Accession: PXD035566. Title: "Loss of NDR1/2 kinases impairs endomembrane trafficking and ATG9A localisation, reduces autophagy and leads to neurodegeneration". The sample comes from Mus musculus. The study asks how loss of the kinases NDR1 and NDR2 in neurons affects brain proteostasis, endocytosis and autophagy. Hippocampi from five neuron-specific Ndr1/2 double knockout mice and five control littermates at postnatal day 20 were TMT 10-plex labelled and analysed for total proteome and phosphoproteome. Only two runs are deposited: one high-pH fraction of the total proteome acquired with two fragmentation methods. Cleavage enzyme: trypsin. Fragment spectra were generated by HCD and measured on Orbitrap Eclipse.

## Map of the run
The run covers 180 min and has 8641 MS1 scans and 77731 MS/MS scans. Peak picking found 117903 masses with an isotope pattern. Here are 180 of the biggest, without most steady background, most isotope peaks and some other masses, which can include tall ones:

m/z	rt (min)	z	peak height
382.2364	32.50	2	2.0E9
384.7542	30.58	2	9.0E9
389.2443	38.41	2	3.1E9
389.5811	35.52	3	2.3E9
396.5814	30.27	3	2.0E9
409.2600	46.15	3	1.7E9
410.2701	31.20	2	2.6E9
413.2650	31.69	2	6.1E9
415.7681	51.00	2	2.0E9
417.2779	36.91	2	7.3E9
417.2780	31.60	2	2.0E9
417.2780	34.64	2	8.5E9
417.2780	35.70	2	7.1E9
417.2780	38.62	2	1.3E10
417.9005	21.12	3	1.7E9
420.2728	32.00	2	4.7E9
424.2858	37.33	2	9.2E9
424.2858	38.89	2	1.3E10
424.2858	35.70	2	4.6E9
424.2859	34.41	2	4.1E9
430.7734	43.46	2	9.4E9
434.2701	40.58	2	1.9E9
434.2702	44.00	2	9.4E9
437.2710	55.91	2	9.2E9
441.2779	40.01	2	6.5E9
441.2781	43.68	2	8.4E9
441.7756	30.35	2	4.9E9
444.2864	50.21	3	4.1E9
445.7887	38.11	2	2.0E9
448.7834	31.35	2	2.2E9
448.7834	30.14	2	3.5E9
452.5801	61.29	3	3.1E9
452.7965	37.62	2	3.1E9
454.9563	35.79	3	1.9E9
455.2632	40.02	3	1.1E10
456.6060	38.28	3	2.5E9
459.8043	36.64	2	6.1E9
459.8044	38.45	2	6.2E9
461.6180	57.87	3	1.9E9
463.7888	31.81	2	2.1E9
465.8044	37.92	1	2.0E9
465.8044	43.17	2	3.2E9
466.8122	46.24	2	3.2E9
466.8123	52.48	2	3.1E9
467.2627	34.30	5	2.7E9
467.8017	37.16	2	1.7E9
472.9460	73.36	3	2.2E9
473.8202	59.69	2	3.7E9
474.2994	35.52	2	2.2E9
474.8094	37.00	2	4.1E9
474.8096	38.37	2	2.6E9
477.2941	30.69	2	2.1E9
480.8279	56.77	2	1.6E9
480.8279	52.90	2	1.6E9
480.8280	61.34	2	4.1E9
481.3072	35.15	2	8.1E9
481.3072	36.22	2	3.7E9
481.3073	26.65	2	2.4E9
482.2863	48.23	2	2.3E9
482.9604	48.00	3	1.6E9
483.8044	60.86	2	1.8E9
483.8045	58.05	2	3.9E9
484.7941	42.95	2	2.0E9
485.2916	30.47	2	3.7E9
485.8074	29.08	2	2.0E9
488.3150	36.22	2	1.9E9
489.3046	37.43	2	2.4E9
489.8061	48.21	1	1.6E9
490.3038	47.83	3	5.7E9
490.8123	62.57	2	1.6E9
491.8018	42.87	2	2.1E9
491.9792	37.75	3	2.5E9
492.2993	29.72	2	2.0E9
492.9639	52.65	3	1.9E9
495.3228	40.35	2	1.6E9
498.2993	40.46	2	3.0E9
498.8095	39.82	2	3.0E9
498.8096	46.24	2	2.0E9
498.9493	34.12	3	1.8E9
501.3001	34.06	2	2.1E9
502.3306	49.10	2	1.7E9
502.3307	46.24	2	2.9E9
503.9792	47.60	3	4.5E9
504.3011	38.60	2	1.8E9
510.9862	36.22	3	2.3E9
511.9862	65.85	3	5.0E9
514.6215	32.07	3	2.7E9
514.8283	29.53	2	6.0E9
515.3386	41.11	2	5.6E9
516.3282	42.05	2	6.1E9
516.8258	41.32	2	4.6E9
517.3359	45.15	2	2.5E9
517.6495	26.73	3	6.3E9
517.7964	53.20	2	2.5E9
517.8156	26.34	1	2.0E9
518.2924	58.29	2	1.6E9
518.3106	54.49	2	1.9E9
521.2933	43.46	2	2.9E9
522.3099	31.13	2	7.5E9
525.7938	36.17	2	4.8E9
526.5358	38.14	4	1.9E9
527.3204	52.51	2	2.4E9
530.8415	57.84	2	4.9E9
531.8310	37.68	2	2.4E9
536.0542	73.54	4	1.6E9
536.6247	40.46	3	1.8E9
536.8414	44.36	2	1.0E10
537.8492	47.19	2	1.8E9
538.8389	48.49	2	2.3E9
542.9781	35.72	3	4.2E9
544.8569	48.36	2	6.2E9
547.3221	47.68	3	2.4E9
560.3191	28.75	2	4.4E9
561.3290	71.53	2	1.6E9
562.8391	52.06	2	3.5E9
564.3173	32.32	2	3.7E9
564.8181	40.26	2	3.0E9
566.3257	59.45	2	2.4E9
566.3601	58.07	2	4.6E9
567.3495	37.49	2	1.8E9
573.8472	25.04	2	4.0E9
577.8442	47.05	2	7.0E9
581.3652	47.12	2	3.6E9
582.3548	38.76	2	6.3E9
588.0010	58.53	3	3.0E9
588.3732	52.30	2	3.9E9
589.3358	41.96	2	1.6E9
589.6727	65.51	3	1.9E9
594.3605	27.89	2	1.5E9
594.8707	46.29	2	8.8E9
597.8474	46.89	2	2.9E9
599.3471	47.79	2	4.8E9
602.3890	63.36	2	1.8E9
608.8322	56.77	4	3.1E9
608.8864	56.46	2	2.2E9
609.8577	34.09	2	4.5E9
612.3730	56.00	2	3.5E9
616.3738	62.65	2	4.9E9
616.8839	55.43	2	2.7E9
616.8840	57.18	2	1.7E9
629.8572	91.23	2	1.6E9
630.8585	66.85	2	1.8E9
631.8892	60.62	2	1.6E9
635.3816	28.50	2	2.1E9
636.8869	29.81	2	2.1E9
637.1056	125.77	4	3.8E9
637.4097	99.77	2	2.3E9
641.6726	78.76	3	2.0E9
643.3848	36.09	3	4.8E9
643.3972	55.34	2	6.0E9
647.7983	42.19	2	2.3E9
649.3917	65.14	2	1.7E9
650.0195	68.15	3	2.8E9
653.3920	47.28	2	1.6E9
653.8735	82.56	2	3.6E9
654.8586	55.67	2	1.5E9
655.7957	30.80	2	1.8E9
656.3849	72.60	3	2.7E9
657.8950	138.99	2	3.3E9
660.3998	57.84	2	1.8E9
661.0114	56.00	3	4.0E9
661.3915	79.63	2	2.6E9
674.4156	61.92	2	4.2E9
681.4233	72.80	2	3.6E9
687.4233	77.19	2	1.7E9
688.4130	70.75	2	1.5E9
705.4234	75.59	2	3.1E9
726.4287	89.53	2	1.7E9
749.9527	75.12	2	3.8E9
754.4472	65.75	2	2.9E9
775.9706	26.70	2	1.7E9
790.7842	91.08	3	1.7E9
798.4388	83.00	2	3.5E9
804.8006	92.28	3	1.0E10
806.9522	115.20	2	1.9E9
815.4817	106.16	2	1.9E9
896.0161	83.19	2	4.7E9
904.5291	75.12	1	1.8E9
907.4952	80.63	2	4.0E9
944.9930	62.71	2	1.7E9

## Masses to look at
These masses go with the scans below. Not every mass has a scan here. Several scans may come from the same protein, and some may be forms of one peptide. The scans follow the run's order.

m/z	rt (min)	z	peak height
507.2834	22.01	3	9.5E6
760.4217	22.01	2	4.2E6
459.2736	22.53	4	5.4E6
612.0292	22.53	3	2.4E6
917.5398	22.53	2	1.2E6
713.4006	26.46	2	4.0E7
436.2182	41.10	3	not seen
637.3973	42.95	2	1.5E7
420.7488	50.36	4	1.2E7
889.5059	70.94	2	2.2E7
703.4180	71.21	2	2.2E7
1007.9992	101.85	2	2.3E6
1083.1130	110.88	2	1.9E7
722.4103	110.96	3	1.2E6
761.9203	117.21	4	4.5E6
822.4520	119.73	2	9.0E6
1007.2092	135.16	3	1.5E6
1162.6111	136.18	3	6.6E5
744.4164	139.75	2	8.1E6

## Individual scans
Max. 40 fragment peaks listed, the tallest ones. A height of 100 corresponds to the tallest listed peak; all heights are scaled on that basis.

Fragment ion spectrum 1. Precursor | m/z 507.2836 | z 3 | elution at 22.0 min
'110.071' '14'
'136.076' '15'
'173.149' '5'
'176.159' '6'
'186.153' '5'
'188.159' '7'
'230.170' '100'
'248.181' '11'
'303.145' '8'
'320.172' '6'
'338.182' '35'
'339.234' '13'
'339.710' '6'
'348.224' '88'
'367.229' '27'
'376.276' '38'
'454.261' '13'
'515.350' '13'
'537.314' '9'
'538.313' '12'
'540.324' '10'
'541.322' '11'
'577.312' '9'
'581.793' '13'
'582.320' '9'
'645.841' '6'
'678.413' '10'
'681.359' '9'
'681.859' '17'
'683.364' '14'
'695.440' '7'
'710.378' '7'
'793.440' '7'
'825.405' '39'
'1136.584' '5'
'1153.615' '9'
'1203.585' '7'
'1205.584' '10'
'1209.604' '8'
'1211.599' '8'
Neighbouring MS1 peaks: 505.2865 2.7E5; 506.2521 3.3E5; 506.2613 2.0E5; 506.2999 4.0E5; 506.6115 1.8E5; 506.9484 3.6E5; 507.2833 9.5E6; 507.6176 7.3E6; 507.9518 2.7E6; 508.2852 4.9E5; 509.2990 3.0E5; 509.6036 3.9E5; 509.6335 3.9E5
Explained peaks:
| m/z | ion |
|---|---|
| 376.28 | y1 |
| 695.44 | y3 |
| 348.22 | y3 2+ |
| 1153.62 | y7 |
| 577.31 | y7 2+ |
| 367.23 | b1 |
| 454.26 | b2 |
| 582.32 | b3 |
| 710.38 | b4 |
| 825.41 | b5 |
| 515.35 | y2-NH3 |
| 678.41 | y3-NH3 |
| 339.71 | y3-NH3 2+ |
| 793.44 | y4-NH3 |
| 1136.58 | y7-NH3 |
| 339.23 | a1 |
| 320.17 | int. YR |
| 110.07 | immonium H |
| 136.08 | immonium Y |
| 230.17 | intact tag |
Best hit: (+229.16)-HSQQDYRK(+229.16) (prob. 99%)
From: Inositol 1,4,5-trisphosphate-gated calcium channel ITPR1 (Itpr1, P11881) (or a close relative)

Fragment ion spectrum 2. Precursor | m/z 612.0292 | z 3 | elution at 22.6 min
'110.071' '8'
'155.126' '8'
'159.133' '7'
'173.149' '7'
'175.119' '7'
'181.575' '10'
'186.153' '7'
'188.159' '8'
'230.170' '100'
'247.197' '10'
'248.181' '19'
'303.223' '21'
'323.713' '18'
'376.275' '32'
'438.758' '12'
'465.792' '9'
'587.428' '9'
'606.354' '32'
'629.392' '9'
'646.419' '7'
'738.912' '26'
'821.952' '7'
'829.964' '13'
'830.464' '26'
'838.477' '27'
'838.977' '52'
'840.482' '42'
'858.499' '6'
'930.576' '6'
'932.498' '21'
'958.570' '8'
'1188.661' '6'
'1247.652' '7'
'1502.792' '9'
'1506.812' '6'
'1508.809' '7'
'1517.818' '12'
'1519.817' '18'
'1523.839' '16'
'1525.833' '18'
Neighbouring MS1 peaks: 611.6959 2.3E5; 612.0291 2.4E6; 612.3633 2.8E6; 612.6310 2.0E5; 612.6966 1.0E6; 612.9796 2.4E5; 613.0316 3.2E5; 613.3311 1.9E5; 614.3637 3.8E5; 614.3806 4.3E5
Explained peaks:
| m/z | ion |
|---|---|
| 376.28 | y1 |
| 646.42 | y3 |
| 323.71 | y3 2+ |
| 438.76 | y5 2+ |
| 1247.65 | y8 |
| 587.43 | b1 |
| 958.57 | b4 |
| 1188.66 | b6 |
| 629.39 | y3-NH3 |
| 858.50 | y5-H2O |
| 930.58 | a4 |
| 606.35 | precursor-NH3 3+ |
| 230.17 | intact tag |
Best hit: (+229.16)-K(+229.16)QNETENRK(+229.16) (prob. 99%)
From: Inositol 1,4,5-trisphosphate-gated calcium channel ITPR1 (Itpr1, P11881)

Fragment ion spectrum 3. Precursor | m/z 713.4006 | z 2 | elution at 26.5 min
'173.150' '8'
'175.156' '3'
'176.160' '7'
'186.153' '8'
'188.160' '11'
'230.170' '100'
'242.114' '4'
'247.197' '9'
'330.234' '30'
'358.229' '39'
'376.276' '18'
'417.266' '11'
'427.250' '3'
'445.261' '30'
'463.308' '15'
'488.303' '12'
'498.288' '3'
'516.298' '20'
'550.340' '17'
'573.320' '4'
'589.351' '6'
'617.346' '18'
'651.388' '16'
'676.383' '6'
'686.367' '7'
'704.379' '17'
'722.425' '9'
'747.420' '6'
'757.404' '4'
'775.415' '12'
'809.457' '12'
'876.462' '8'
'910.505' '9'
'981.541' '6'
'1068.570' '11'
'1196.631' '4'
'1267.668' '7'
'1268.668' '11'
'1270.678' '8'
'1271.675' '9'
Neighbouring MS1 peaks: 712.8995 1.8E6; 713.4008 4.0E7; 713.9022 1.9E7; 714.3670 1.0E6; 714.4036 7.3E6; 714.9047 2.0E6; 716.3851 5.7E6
Explained peaks:
| m/z | ion |
|---|---|
| 376.28 | y1 |
| 463.31 | y2 |
| 550.34 | y3 |
| 651.39 | y4 |
| 722.43 | y5 |
| 809.46 | y6 |
| 910.51 | y7 |
| 981.54 | y8 |
| 1068.57 | y9 |
| 358.23 | b1 |
| 445.26 | b2 |
| 516.30 | b3 |
| 617.35 | b4 |
| 704.38 | b5 |
| 775.42 | b6 |
| 876.46 | b7 |
| 427.25 | b2-H2O |
| 498.29 | b3-H2O |
| 686.37 | b5-H2O |
| 757.40 | b6-H2O |
| 330.23 | a1 |
| 417.27 | a2 |
| 488.30 | a3 |
| 589.35 | a4 |
| 676.38 | a5 |
| 747.42 | a6 |
| 230.17 | intact tag |
Best hit: (+229.16)-QSATSATSSK(+229.16) (prob. 99%)
From: Inositol 1,4,5-trisphosphate-gated calcium channel ITPR1 (Itpr1, P11881) (or a close relative)

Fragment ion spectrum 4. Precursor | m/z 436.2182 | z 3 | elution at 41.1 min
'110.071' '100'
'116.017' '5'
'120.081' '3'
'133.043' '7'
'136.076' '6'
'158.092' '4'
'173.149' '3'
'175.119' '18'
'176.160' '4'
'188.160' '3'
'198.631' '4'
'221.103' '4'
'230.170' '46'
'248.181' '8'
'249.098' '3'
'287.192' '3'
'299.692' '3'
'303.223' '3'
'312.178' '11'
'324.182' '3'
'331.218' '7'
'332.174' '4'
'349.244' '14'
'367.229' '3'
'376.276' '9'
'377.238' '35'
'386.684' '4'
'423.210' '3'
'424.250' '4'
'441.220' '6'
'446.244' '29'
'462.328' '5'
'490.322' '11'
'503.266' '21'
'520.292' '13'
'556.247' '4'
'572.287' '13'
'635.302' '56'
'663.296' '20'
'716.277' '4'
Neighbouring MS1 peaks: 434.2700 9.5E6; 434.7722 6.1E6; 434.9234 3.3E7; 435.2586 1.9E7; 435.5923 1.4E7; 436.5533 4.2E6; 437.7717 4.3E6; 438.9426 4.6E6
Explained peaks:
| m/z | ion |
|---|---|
| 175.12 | y1 |
| 312.18 | y2 |
| 441.22 | y3 |
| 556.25 | y4 |
| 716.28 | y5 |
| 377.24 | b1 |
| 490.32 | b2 |
| 158.09 | y1-NH3 |
| 423.21 | y3-H2O |
| 349.24 | a1 |
| 462.33 | a2 |
| 110.07 | immonium H |
| 120.08 | immonium F |
| 133.04 | immonium C(cam) |
| 230.17 | intact tag |
Best hit: (+229.16)-FLTC(+57.02)DEHR (prob. 99%)
From: Inositol 1,4,5-trisphosphate-gated calcium channel ITPR1 (Itpr1, P11881)

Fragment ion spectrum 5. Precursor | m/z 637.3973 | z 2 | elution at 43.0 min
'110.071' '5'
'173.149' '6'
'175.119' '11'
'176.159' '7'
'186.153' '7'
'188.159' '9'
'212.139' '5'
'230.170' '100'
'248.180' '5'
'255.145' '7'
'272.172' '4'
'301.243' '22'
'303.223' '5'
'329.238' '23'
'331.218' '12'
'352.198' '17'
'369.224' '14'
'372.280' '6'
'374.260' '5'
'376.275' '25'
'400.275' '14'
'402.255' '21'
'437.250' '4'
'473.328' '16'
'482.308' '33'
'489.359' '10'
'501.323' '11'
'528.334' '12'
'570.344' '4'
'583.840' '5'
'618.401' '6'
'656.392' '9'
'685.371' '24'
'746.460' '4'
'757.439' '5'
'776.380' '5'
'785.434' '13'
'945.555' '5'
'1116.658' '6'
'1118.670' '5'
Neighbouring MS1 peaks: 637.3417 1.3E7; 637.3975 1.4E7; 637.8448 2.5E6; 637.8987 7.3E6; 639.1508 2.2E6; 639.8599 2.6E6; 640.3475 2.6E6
Explained peaks:
| m/z | ion |
|---|---|
| 376.28 | y1 |
| 489.36 | y2 |
| 618.40 | y3 |
| 746.46 | y4 |
| 945.56 | y6 |
| 329.24 | b1 |
| 400.28 | b2 |
| 528.33 | b3 |
| 656.39 | b4 |
| 785.43 | b5 |
| 301.24 | a1 |
| 372.28 | a2 |
| 757.44 | a5 |
| 230.17 | intact tag |
Best hit: (+229.16)-VAQQEIK(+229.16) (prob. 99%)
From: Inositol 1,4,5-trisphosphate-gated calcium channel ITPR1 (Itpr1, P11881)

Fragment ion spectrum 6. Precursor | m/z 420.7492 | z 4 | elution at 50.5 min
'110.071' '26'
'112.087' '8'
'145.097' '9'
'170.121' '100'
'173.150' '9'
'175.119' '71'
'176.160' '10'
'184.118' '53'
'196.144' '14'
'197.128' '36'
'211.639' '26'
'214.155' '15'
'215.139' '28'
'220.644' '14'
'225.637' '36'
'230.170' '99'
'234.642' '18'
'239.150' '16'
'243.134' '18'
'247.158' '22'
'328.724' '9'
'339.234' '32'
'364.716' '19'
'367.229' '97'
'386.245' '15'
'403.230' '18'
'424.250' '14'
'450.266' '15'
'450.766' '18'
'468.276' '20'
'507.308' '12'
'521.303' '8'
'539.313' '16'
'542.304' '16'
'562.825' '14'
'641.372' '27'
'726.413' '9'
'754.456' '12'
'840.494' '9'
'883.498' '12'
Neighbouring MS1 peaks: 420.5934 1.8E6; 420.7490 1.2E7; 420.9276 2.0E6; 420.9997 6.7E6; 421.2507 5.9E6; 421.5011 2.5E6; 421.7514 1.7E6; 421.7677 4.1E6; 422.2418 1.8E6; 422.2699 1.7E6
Explained peaks:
| m/z | ion |
|---|---|
| 175.12 | y1 |
| 403.23 | y3 |
| 386.25 | y6 2+ |
| 450.77 | y7 2+ |
| 507.31 | y8 2+ |
| 367.23 | b1 |
| 184.12 | b1 2+ |
| 468.28 | b2 |
| 234.64 | b2 2+ |
| 539.31 | b3 |
| 542.30 | y4-NH3 |
| 641.37 | y5-NH3 |
| 754.46 | y6-NH3 |
| 883.50 | y7-NH3 |
| 562.83 | y9-NH3 2+ |
| 450.27 | b2-H2O |
| 225.64 | b2-H2O 2+ |
| 521.30 | b3-H2O |
| 339.23 | a1 |
| 840.49 | precursor 2+ |
| 215.14 | int. IE-CO |
| 243.13 | int. IE |
| 110.07 | immonium H |
| 112.09 | immonium R-NH3 |
| 230.17 | intact tag |
Best hit: (+229.16)-HTAQIEIVRLDR (prob. 99%)
From: Inositol 1,4,5-trisphosphate-gated calcium channel ITPR1 (Itpr1, P11881)

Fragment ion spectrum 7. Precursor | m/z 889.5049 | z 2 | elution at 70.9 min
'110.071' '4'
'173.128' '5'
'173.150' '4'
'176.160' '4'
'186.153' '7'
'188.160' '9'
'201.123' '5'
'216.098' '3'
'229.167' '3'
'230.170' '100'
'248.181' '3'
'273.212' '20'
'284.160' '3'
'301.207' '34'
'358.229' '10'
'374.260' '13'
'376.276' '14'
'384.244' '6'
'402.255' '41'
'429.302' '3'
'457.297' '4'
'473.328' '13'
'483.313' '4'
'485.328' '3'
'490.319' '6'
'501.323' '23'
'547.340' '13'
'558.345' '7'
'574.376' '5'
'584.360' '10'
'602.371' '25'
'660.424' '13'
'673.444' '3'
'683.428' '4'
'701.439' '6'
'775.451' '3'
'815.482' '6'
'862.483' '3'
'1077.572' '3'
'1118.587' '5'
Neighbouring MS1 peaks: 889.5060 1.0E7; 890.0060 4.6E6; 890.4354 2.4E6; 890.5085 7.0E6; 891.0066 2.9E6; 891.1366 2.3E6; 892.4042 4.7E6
Explained peaks:
| m/z | ion |
|---|---|
| 376.28 | y1 |
| 490.32 | y2 |
| 547.34 | y3 |
| 660.42 | y4 |
| 775.45 | y5 |
| 862.48 | y6 |
| 1077.57 | y8 |
| 301.21 | b1 |
| 402.26 | b2 |
| 501.32 | b3 |
| 602.37 | b4 |
| 701.44 | b5 |
| 815.48 | b6 |
| 1118.59 | b9 |
| 384.24 | b2-H2O |
| 483.31 | b3-H2O |
| 584.36 | b4-H2O |
| 683.43 | b5-H2O |
| 273.21 | a1 |
| 374.26 | a2 |
| 473.33 | a3 |
| 574.38 | a4 |
| 673.44 | a5 |
| 173.13 | int. TV-CO |
| 201.12 | int. TV |
| 216.10 | int. NT |
| 230.17 | intact tag |
Best hit: (+229.16)-ATVTVNTSDLGNK(+229.16) (prob. 99%)
From: Inositol 1,4,5-trisphosphate-gated calcium channel ITPR1 (Itpr1, P11881)

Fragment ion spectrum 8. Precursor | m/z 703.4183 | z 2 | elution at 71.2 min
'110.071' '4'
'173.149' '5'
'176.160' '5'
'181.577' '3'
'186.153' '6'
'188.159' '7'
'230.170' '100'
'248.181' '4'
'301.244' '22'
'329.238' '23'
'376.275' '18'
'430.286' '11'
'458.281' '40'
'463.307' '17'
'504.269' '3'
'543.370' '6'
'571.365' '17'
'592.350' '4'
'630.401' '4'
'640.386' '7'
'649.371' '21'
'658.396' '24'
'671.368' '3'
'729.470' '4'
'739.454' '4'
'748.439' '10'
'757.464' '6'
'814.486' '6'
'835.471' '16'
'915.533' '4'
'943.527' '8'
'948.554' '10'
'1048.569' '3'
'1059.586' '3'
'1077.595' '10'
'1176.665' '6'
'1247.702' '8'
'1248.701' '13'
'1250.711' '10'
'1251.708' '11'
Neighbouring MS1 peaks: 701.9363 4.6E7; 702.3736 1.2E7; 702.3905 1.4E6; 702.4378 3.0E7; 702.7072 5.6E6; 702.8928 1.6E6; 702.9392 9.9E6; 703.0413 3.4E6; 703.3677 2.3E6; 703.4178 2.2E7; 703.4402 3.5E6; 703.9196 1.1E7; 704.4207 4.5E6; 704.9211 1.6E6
Explained peaks:
| m/z | ion |
|---|---|
| 376.28 | y1 |
| 463.31 | y2 |
| 592.35 | y3 |
| 649.37 | y4 |
| 748.44 | y5 |
| 835.47 | y6 |
| 948.55 | y7 |
| 1077.60 | y8 |
| 329.24 | b1 |
| 458.28 | b2 |
| 571.37 | b3 |
| 658.40 | b4 |
| 757.46 | b5 |
| 814.49 | b6 |
| 943.53 | b7 |
| 1059.59 | y8-H2O |
| 640.39 | b4-H2O |
| 739.45 | b5-H2O |
| 301.24 | a1 |
| 430.29 | a2 |
| 543.37 | a3 |
| 630.40 | a4 |
| 729.47 | a5 |
| 915.53 | a7 |
| 230.17 | intact tag |
Best hit: (+229.16)-VELSVGESK(+229.16) (prob. 99%)
From: Neural cell adhesion molecule 2 (Ncam2, O35136)

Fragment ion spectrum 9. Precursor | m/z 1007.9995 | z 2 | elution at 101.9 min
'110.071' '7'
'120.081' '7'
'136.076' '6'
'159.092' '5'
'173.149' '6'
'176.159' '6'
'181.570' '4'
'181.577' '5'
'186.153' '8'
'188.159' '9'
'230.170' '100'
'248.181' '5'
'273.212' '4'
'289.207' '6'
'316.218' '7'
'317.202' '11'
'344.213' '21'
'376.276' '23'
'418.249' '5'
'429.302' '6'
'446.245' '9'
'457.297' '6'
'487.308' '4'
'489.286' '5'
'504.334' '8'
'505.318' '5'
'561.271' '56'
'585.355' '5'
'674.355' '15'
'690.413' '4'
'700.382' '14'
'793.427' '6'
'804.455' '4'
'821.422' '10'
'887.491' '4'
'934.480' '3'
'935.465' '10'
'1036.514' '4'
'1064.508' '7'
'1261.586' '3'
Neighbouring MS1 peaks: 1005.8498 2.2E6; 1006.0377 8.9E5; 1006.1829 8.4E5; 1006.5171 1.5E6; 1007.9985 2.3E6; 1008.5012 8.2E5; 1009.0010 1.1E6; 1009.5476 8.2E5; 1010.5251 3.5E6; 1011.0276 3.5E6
Explained peaks:
| m/z | ion |
|---|---|
| 376.28 | y1 |
| 504.33 | y2 |
| 690.41 | y3 |
| 804.46 | y4 |
| 317.20 | b1 |
| 446.25 | b2 |
| 561.27 | b3 |
| 674.36 | b4 |
| 821.42 | b5 |
| 935.47 | b6 |
| 1064.51 | b7 |
| 487.31 | y2-NH3 |
| 887.49 | y5-CH4SO |
| 1261.59 | b9-CH4SO |
| 289.21 | a1 |
| 418.25 | a2 |
| 793.43 | a5 |
| 1036.51 | a7 |
| 120.08 | immonium F |
| 159.09 | immonium W |
| 230.17 | intact tag |
Best hit: (+229.16)-SEDLFNEM(+15.99)NWQK(+229.16) (prob. 99%)
From: Inositol 1,4,5-trisphosphate-gated calcium channel ITPR1 (Itpr1, P11881)

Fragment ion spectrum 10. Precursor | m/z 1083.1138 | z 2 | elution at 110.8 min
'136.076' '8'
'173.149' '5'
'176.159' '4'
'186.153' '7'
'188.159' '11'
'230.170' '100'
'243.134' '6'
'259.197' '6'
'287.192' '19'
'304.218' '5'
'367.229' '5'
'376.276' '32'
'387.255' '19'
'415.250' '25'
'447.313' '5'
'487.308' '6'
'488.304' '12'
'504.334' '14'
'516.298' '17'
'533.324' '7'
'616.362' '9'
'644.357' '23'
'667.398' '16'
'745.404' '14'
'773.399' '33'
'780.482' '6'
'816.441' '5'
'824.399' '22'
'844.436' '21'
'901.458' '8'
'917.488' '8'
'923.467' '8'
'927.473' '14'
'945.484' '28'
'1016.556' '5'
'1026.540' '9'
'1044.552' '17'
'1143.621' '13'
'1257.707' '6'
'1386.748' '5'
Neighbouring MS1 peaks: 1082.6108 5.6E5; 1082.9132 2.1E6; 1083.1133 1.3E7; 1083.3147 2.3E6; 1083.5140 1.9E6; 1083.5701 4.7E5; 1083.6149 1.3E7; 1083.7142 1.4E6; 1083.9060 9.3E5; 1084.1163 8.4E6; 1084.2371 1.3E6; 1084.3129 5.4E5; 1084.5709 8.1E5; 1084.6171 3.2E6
Explained peaks:
| m/z | ion |
|---|---|
| 376.28 | y1 |
| 504.33 | y2 |
| 667.40 | y3 |
| 780.48 | y4 |
| 287.19 | b1 |
| 415.25 | b2 |
| 516.30 | b3 |
| 644.36 | b4 |
| 773.40 | b5 |
| 844.44 | b6 |
| 945.48 | b7 |
| 1044.55 | b8 |
| 1143.62 | b9 |
| 487.31 | y2-NH3 |
| 927.47 | b7-H2O |
| 1026.54 | b8-H2O |
| 259.20 | a1 |
| 387.26 | a2 |
| 488.30 | a3 |
| 616.36 | a4 |
| 745.40 | a5 |
| 816.44 | a6 |
| 917.49 | a7 |
| 1016.56 | a8 |
| 243.13 | int. LE |
| 136.08 | immonium Y |
| 230.17 | intact tag |
Best hit: (+229.16)-GQTQEATVVLEIYQK(+229.16) (prob. 99%)
From: Neural cell adhesion molecule 2 (Ncam2, O35136)

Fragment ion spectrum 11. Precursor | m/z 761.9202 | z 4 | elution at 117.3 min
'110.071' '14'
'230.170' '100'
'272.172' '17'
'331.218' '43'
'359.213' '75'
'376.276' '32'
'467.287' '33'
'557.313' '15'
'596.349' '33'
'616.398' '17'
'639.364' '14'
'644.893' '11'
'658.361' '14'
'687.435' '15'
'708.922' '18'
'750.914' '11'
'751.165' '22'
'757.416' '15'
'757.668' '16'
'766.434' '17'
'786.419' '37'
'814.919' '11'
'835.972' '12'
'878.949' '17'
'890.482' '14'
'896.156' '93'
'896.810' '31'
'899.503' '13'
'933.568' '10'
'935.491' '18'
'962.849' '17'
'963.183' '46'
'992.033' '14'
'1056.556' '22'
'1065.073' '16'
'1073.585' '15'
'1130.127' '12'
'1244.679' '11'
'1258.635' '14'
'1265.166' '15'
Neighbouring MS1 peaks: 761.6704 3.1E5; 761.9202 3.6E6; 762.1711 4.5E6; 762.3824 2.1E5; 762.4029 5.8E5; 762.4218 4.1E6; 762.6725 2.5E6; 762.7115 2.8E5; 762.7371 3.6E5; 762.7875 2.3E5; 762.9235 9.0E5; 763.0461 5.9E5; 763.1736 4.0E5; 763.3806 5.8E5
Explained peaks:
| m/z | ion |
|---|---|
| 376.28 | y1 |
| 933.57 | y7 |
| 467.29 | y7 2+ |
| 644.89 | y10 2+ |
| 708.92 | y11 2+ |
| 766.43 | y12 2+ |
| 596.35 | y14 3+ |
| 639.36 | y15 3+ |
| 1073.59 | y17 2+ |
| 1130.13 | y18 2+ |
| 1244.68 | y20 2+ |
| 896.16 | y22 3+ |
| 359.21 | b1 |
| 557.31 | b3 |
| 658.36 | b4 |
| 786.42 | b5 |
| 899.50 | b6 |
| 1258.64 | b9 |
| 814.92 | b12 2+ |
| 878.95 | b13 2+ |
| 935.49 | b14 2+ |
| 992.03 | b15 2+ |
| 1056.56 | b16 2+ |
| 616.40 | y3-NH3 |
| 687.44 | y4-NH3 |
| 835.97 | y13-NH3 2+ |
| 1065.07 | y17-NH3 2+ |
| 331.22 | a1 |
| 757.67 | precursor-NH3 4+ |
| 230.17 | intact tag |
Best hit: (+229.16)-EPTTQITEEVRDQLLEASAATRK(+229.16) (prob. 99%)
From: Inositol 1,4,5-trisphosphate-gated calcium channel ITPR1 (Itpr1, P11881)

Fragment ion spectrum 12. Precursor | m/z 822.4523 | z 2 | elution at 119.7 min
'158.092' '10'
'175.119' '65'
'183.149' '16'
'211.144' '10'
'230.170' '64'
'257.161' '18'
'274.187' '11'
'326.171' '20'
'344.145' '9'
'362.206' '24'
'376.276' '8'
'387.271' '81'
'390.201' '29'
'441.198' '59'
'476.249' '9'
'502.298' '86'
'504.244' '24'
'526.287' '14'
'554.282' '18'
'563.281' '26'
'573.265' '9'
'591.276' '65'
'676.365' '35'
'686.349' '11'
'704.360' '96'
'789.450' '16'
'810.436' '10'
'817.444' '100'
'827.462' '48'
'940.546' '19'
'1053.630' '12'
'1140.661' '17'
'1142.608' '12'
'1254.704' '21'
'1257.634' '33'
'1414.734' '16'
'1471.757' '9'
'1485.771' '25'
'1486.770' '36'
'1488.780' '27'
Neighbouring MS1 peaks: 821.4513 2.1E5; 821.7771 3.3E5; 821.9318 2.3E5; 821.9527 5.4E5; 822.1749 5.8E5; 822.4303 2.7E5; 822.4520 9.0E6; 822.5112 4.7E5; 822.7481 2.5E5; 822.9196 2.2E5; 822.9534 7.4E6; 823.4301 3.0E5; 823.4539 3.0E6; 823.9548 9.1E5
Explained peaks:
| m/z | ion |
|---|---|
| 175.12 | y1 |
| 274.19 | y2 |
| 387.27 | y3 |
| 502.30 | y4 |
| 827.46 | y7 |
| 940.55 | y8 |
| 1053.63 | y9 |
| 1140.66 | y10 |
| 1254.70 | y11 |
| 390.20 | b1 |
| 504.24 | b2 |
| 591.28 | b3 |
| 704.36 | b4 |
| 817.44 | b5 |
| 1142.61 | b8 |
| 1257.63 | b9 |
| 158.09 | y1-NH3 |
| 257.16 | y2-NH3 |
| 810.44 | y7-NH3 |
| 573.27 | b3-H2O |
| 686.35 | b4-H2O |
| 362.21 | a1 |
| 476.25 | a2 |
| 563.28 | a3 |
| 676.37 | a4 |
| 789.45 | a5 |
| 183.15 | int. LP-CO |
| 211.14 | int. LP |
| 326.17 | int. PLD |
| 344.15 | int. LDD |
| 441.20 | int. PLDD |
| 554.28 | int. PLDDI |
| 230.17 | intact tag |
Best hit: (+229.16)-C(+57.02)NSLLPLDDIVR (prob. 99%)
From: Inositol 1,4,5-trisphosphate-gated calcium channel ITPR1 (Itpr1, P11881) (or a close relative)

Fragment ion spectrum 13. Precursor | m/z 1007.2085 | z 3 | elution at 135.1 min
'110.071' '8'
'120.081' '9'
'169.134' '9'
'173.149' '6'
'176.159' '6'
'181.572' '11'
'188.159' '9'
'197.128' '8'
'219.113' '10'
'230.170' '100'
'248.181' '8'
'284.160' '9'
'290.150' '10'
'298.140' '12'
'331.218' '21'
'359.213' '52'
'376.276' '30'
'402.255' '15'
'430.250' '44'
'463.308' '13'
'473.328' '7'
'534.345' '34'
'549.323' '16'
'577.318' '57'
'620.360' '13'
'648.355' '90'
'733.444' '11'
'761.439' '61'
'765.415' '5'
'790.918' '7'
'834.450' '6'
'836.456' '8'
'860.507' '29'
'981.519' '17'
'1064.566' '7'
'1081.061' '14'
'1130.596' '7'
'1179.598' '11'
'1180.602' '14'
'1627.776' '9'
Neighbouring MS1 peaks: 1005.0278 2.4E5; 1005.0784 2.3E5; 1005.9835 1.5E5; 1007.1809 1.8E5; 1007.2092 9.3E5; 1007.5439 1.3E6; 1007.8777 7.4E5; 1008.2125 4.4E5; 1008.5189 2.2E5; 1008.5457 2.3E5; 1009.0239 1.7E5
Explained peaks:
| m/z | ion |
|---|---|
| 376.28 | y1 |
| 463.31 | y2 |
| 534.35 | y3 |
| 834.45 | y6 |
| 981.52 | y7 |
| 359.21 | b1 |
| 430.25 | b2 |
| 577.32 | b3 |
| 648.36 | b4 |
| 761.44 | b5 |
| 860.51 | b6 |
| 331.22 | a1 |
| 402.26 | a2 |
| 549.32 | a3 |
| 620.36 | a4 |
| 733.44 | a5 |
| 169.13 | int. VP-CO |
| 197.13 | int. VP |
| 219.11 | int. AF |
| 284.16 | int. PVS |
| 290.15 | int. AFA |
| 298.14 | int. PAE |
| 120.08 | immonium F |
| 230.17 | intact tag |
Best hit: (+229.16)-EAFAIVPVSPAEVRDLDFANDASK(+229.16) (prob. 90%)
From: Inositol 1,4,5-trisphosphate-gated calcium channel ITPR1 (Itpr1, P11881)

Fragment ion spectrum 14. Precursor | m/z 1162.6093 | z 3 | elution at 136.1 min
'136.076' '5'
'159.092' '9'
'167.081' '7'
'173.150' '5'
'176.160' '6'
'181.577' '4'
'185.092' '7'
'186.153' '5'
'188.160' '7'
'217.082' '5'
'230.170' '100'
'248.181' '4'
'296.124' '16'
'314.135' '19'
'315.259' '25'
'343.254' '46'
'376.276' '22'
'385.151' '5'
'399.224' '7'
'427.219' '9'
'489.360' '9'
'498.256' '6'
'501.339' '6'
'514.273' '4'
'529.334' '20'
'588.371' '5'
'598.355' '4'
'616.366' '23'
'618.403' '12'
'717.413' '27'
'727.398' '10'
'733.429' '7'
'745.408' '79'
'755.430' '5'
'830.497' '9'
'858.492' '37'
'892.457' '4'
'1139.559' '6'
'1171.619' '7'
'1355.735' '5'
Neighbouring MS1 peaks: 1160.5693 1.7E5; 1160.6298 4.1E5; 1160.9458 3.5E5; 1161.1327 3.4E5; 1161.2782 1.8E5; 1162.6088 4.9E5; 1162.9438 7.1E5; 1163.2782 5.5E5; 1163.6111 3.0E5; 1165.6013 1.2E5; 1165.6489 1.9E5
Explained peaks:
| m/z | ion |
|---|---|
| 376.28 | y1 |
| 489.36 | y2 |
| 618.40 | y3 |
| 733.43 | y4 |
| 755.43 | y10 2+ |
| 343.25 | b1 |
| 529.33 | b2 |
| 616.37 | b3 |
| 745.41 | b4 |
| 858.49 | b5 |
| 1171.62 | b8 |
| 1355.74 | b10 |
| 598.36 | b3-H2O |
| 727.40 | b4-H2O |
| 315.26 | a1 |
| 501.34 | a2 |
| 588.37 | a3 |
| 717.41 | a4 |
| 830.50 | a5 |
| 167.08 | int. PS-H2O |
| 185.09 | int. PS |
| 217.08 | int. SE |
| 296.12 | int. PSE-H2O |
| 314.14 | int. PSE |
| 427.22 | int. SEIP |
| 498.26 | int. PSEIA |
| 136.08 | immonium Y |
| 159.09 | immonium W |
| 230.17 | intact tag |
Best hit: (+229.16)-LWSEIPSEIAIDDYDSSGTSK(+229.16)DEIK(+229.16) (prob. 99%)
From: Inositol 1,4,5-trisphosphate-gated calcium channel ITPR1 (Itpr1, P11881)

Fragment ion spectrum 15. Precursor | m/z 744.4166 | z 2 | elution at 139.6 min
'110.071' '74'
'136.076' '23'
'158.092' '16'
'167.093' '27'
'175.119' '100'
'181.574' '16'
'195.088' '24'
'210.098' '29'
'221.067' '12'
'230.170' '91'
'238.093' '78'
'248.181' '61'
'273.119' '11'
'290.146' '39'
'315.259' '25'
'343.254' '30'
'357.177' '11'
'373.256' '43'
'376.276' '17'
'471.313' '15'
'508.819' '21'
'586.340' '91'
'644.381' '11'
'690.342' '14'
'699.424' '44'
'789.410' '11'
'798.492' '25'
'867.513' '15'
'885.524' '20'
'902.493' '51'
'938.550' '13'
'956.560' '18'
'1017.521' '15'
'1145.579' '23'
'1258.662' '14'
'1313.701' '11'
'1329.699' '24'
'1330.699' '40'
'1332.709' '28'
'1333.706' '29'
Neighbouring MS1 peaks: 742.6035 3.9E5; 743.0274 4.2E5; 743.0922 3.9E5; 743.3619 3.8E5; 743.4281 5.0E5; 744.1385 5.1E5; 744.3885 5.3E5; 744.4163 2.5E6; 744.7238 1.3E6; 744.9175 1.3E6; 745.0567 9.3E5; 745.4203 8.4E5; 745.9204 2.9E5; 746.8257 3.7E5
Explained peaks:
| m/z | ion |
|---|---|
| 175.12 | y1 |
| 290.15 | y2 |
| 690.34 | y6 |
| 789.41 | y7 |
| 902.49 | y8 |
| 1017.52 | y9 |
| 1145.58 | y10 |
| 343.25 | b1 |
| 471.31 | b2 |
| 586.34 | b3 |
| 699.42 | b4 |
| 798.49 | b5 |
| 885.52 | b6 |
| 956.56 | b7 |
| 158.09 | y1-NH3 |
| 273.12 | y2-NH3 |
| 867.51 | b6-H2O |
| 938.55 | b7-H2O |
| 315.26 | a1 |
| 357.18 | int. QDI |
| 230.17 | intact tag |
Best hit: (+229.16)-LQDIVSALEDR (prob. 99%)
From: Inositol 1,4,5-trisphosphate-gated calcium channel ITPR1 (Itpr1, P11881)

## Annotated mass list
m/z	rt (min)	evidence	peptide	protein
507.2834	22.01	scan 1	(+229.16)-HSQQDYRK(+229.16)	Itpr1 (or a close relative)
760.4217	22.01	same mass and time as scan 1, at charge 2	(+229.16)-HSQQDYRK(+229.16)	Itpr1 (or a close relative)
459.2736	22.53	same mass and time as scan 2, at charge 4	(+229.16)-K(+229.16)QNETENRK(+229.16)	Itpr1
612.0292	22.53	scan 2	(+229.16)-K(+229.16)QNETENRK(+229.16)	Itpr1
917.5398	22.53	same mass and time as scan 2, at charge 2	(+229.16)-K(+229.16)QNETENRK(+229.16)	Itpr1
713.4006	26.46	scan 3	(+229.16)-QSATSATSSK(+229.16)	Itpr1 (or a close relative)
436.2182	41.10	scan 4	(+229.16)-FLTC(+57.02)DEHR	Itpr1
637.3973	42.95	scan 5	(+229.16)-VAQQEIK(+229.16)	Itpr1
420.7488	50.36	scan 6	(+229.16)-HTAQIEIVRLDR	Itpr1
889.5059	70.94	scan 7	(+229.16)-ATVTVNTSDLGNK(+229.16)	Itpr1
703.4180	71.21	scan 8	(+229.16)-VELSVGESK(+229.16)	Ncam2
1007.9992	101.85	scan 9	(+229.16)-SEDLFNEM(+15.99)NWQK(+229.16)	Itpr1
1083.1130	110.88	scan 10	(+229.16)-GQTQEATVVLEIYQK(+229.16)	Ncam2
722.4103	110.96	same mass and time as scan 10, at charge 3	(+229.16)-GQTQEATVVLEIYQK(+229.16)	Ncam2
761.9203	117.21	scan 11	(+229.16)-EPTTQITEEVRDQLLEASAATRK(+229.16)	Itpr1
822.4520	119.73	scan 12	(+229.16)-C(+57.02)NSLLPLDDIVR	Itpr1 (or a close relative)
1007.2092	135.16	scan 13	(+229.16)-EAFAIVPVSPAEVRDLDFANDASK(+229.16)	Itpr1
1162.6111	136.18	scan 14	(+229.16)-LWSEIPSEIAIDDYDSSGTSK(+229.16)DEIK(+229.16)	Itpr1
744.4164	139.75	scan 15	(+229.16)-LQDIVSALEDR	Itpr1

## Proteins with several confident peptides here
- Scans 1, 2, 3, 4, 5, 6, 7, 9, 11, 12, 13, 14 and 15: 13 peptides of Inositol 1,4,5-trisphosphate-gated calcium channel ITPR1 (Itpr1, P11881). These scans cover residues 101-109, 250-257, 270-279, 428-451, 562-569, 806-830, 1396-1407, 1603-1613, 1865-1884, 1902-1924, 2191-2202 and 2246-2257 of its 2749 residues. 3 of the peptides could also come from a close relative.
- Scans 8 and 10: 2 peptides of Neural cell adhesion molecule 2 (Ncam2, O35136). These scans cover residues 30-38 and 100-114 of its 837 residues.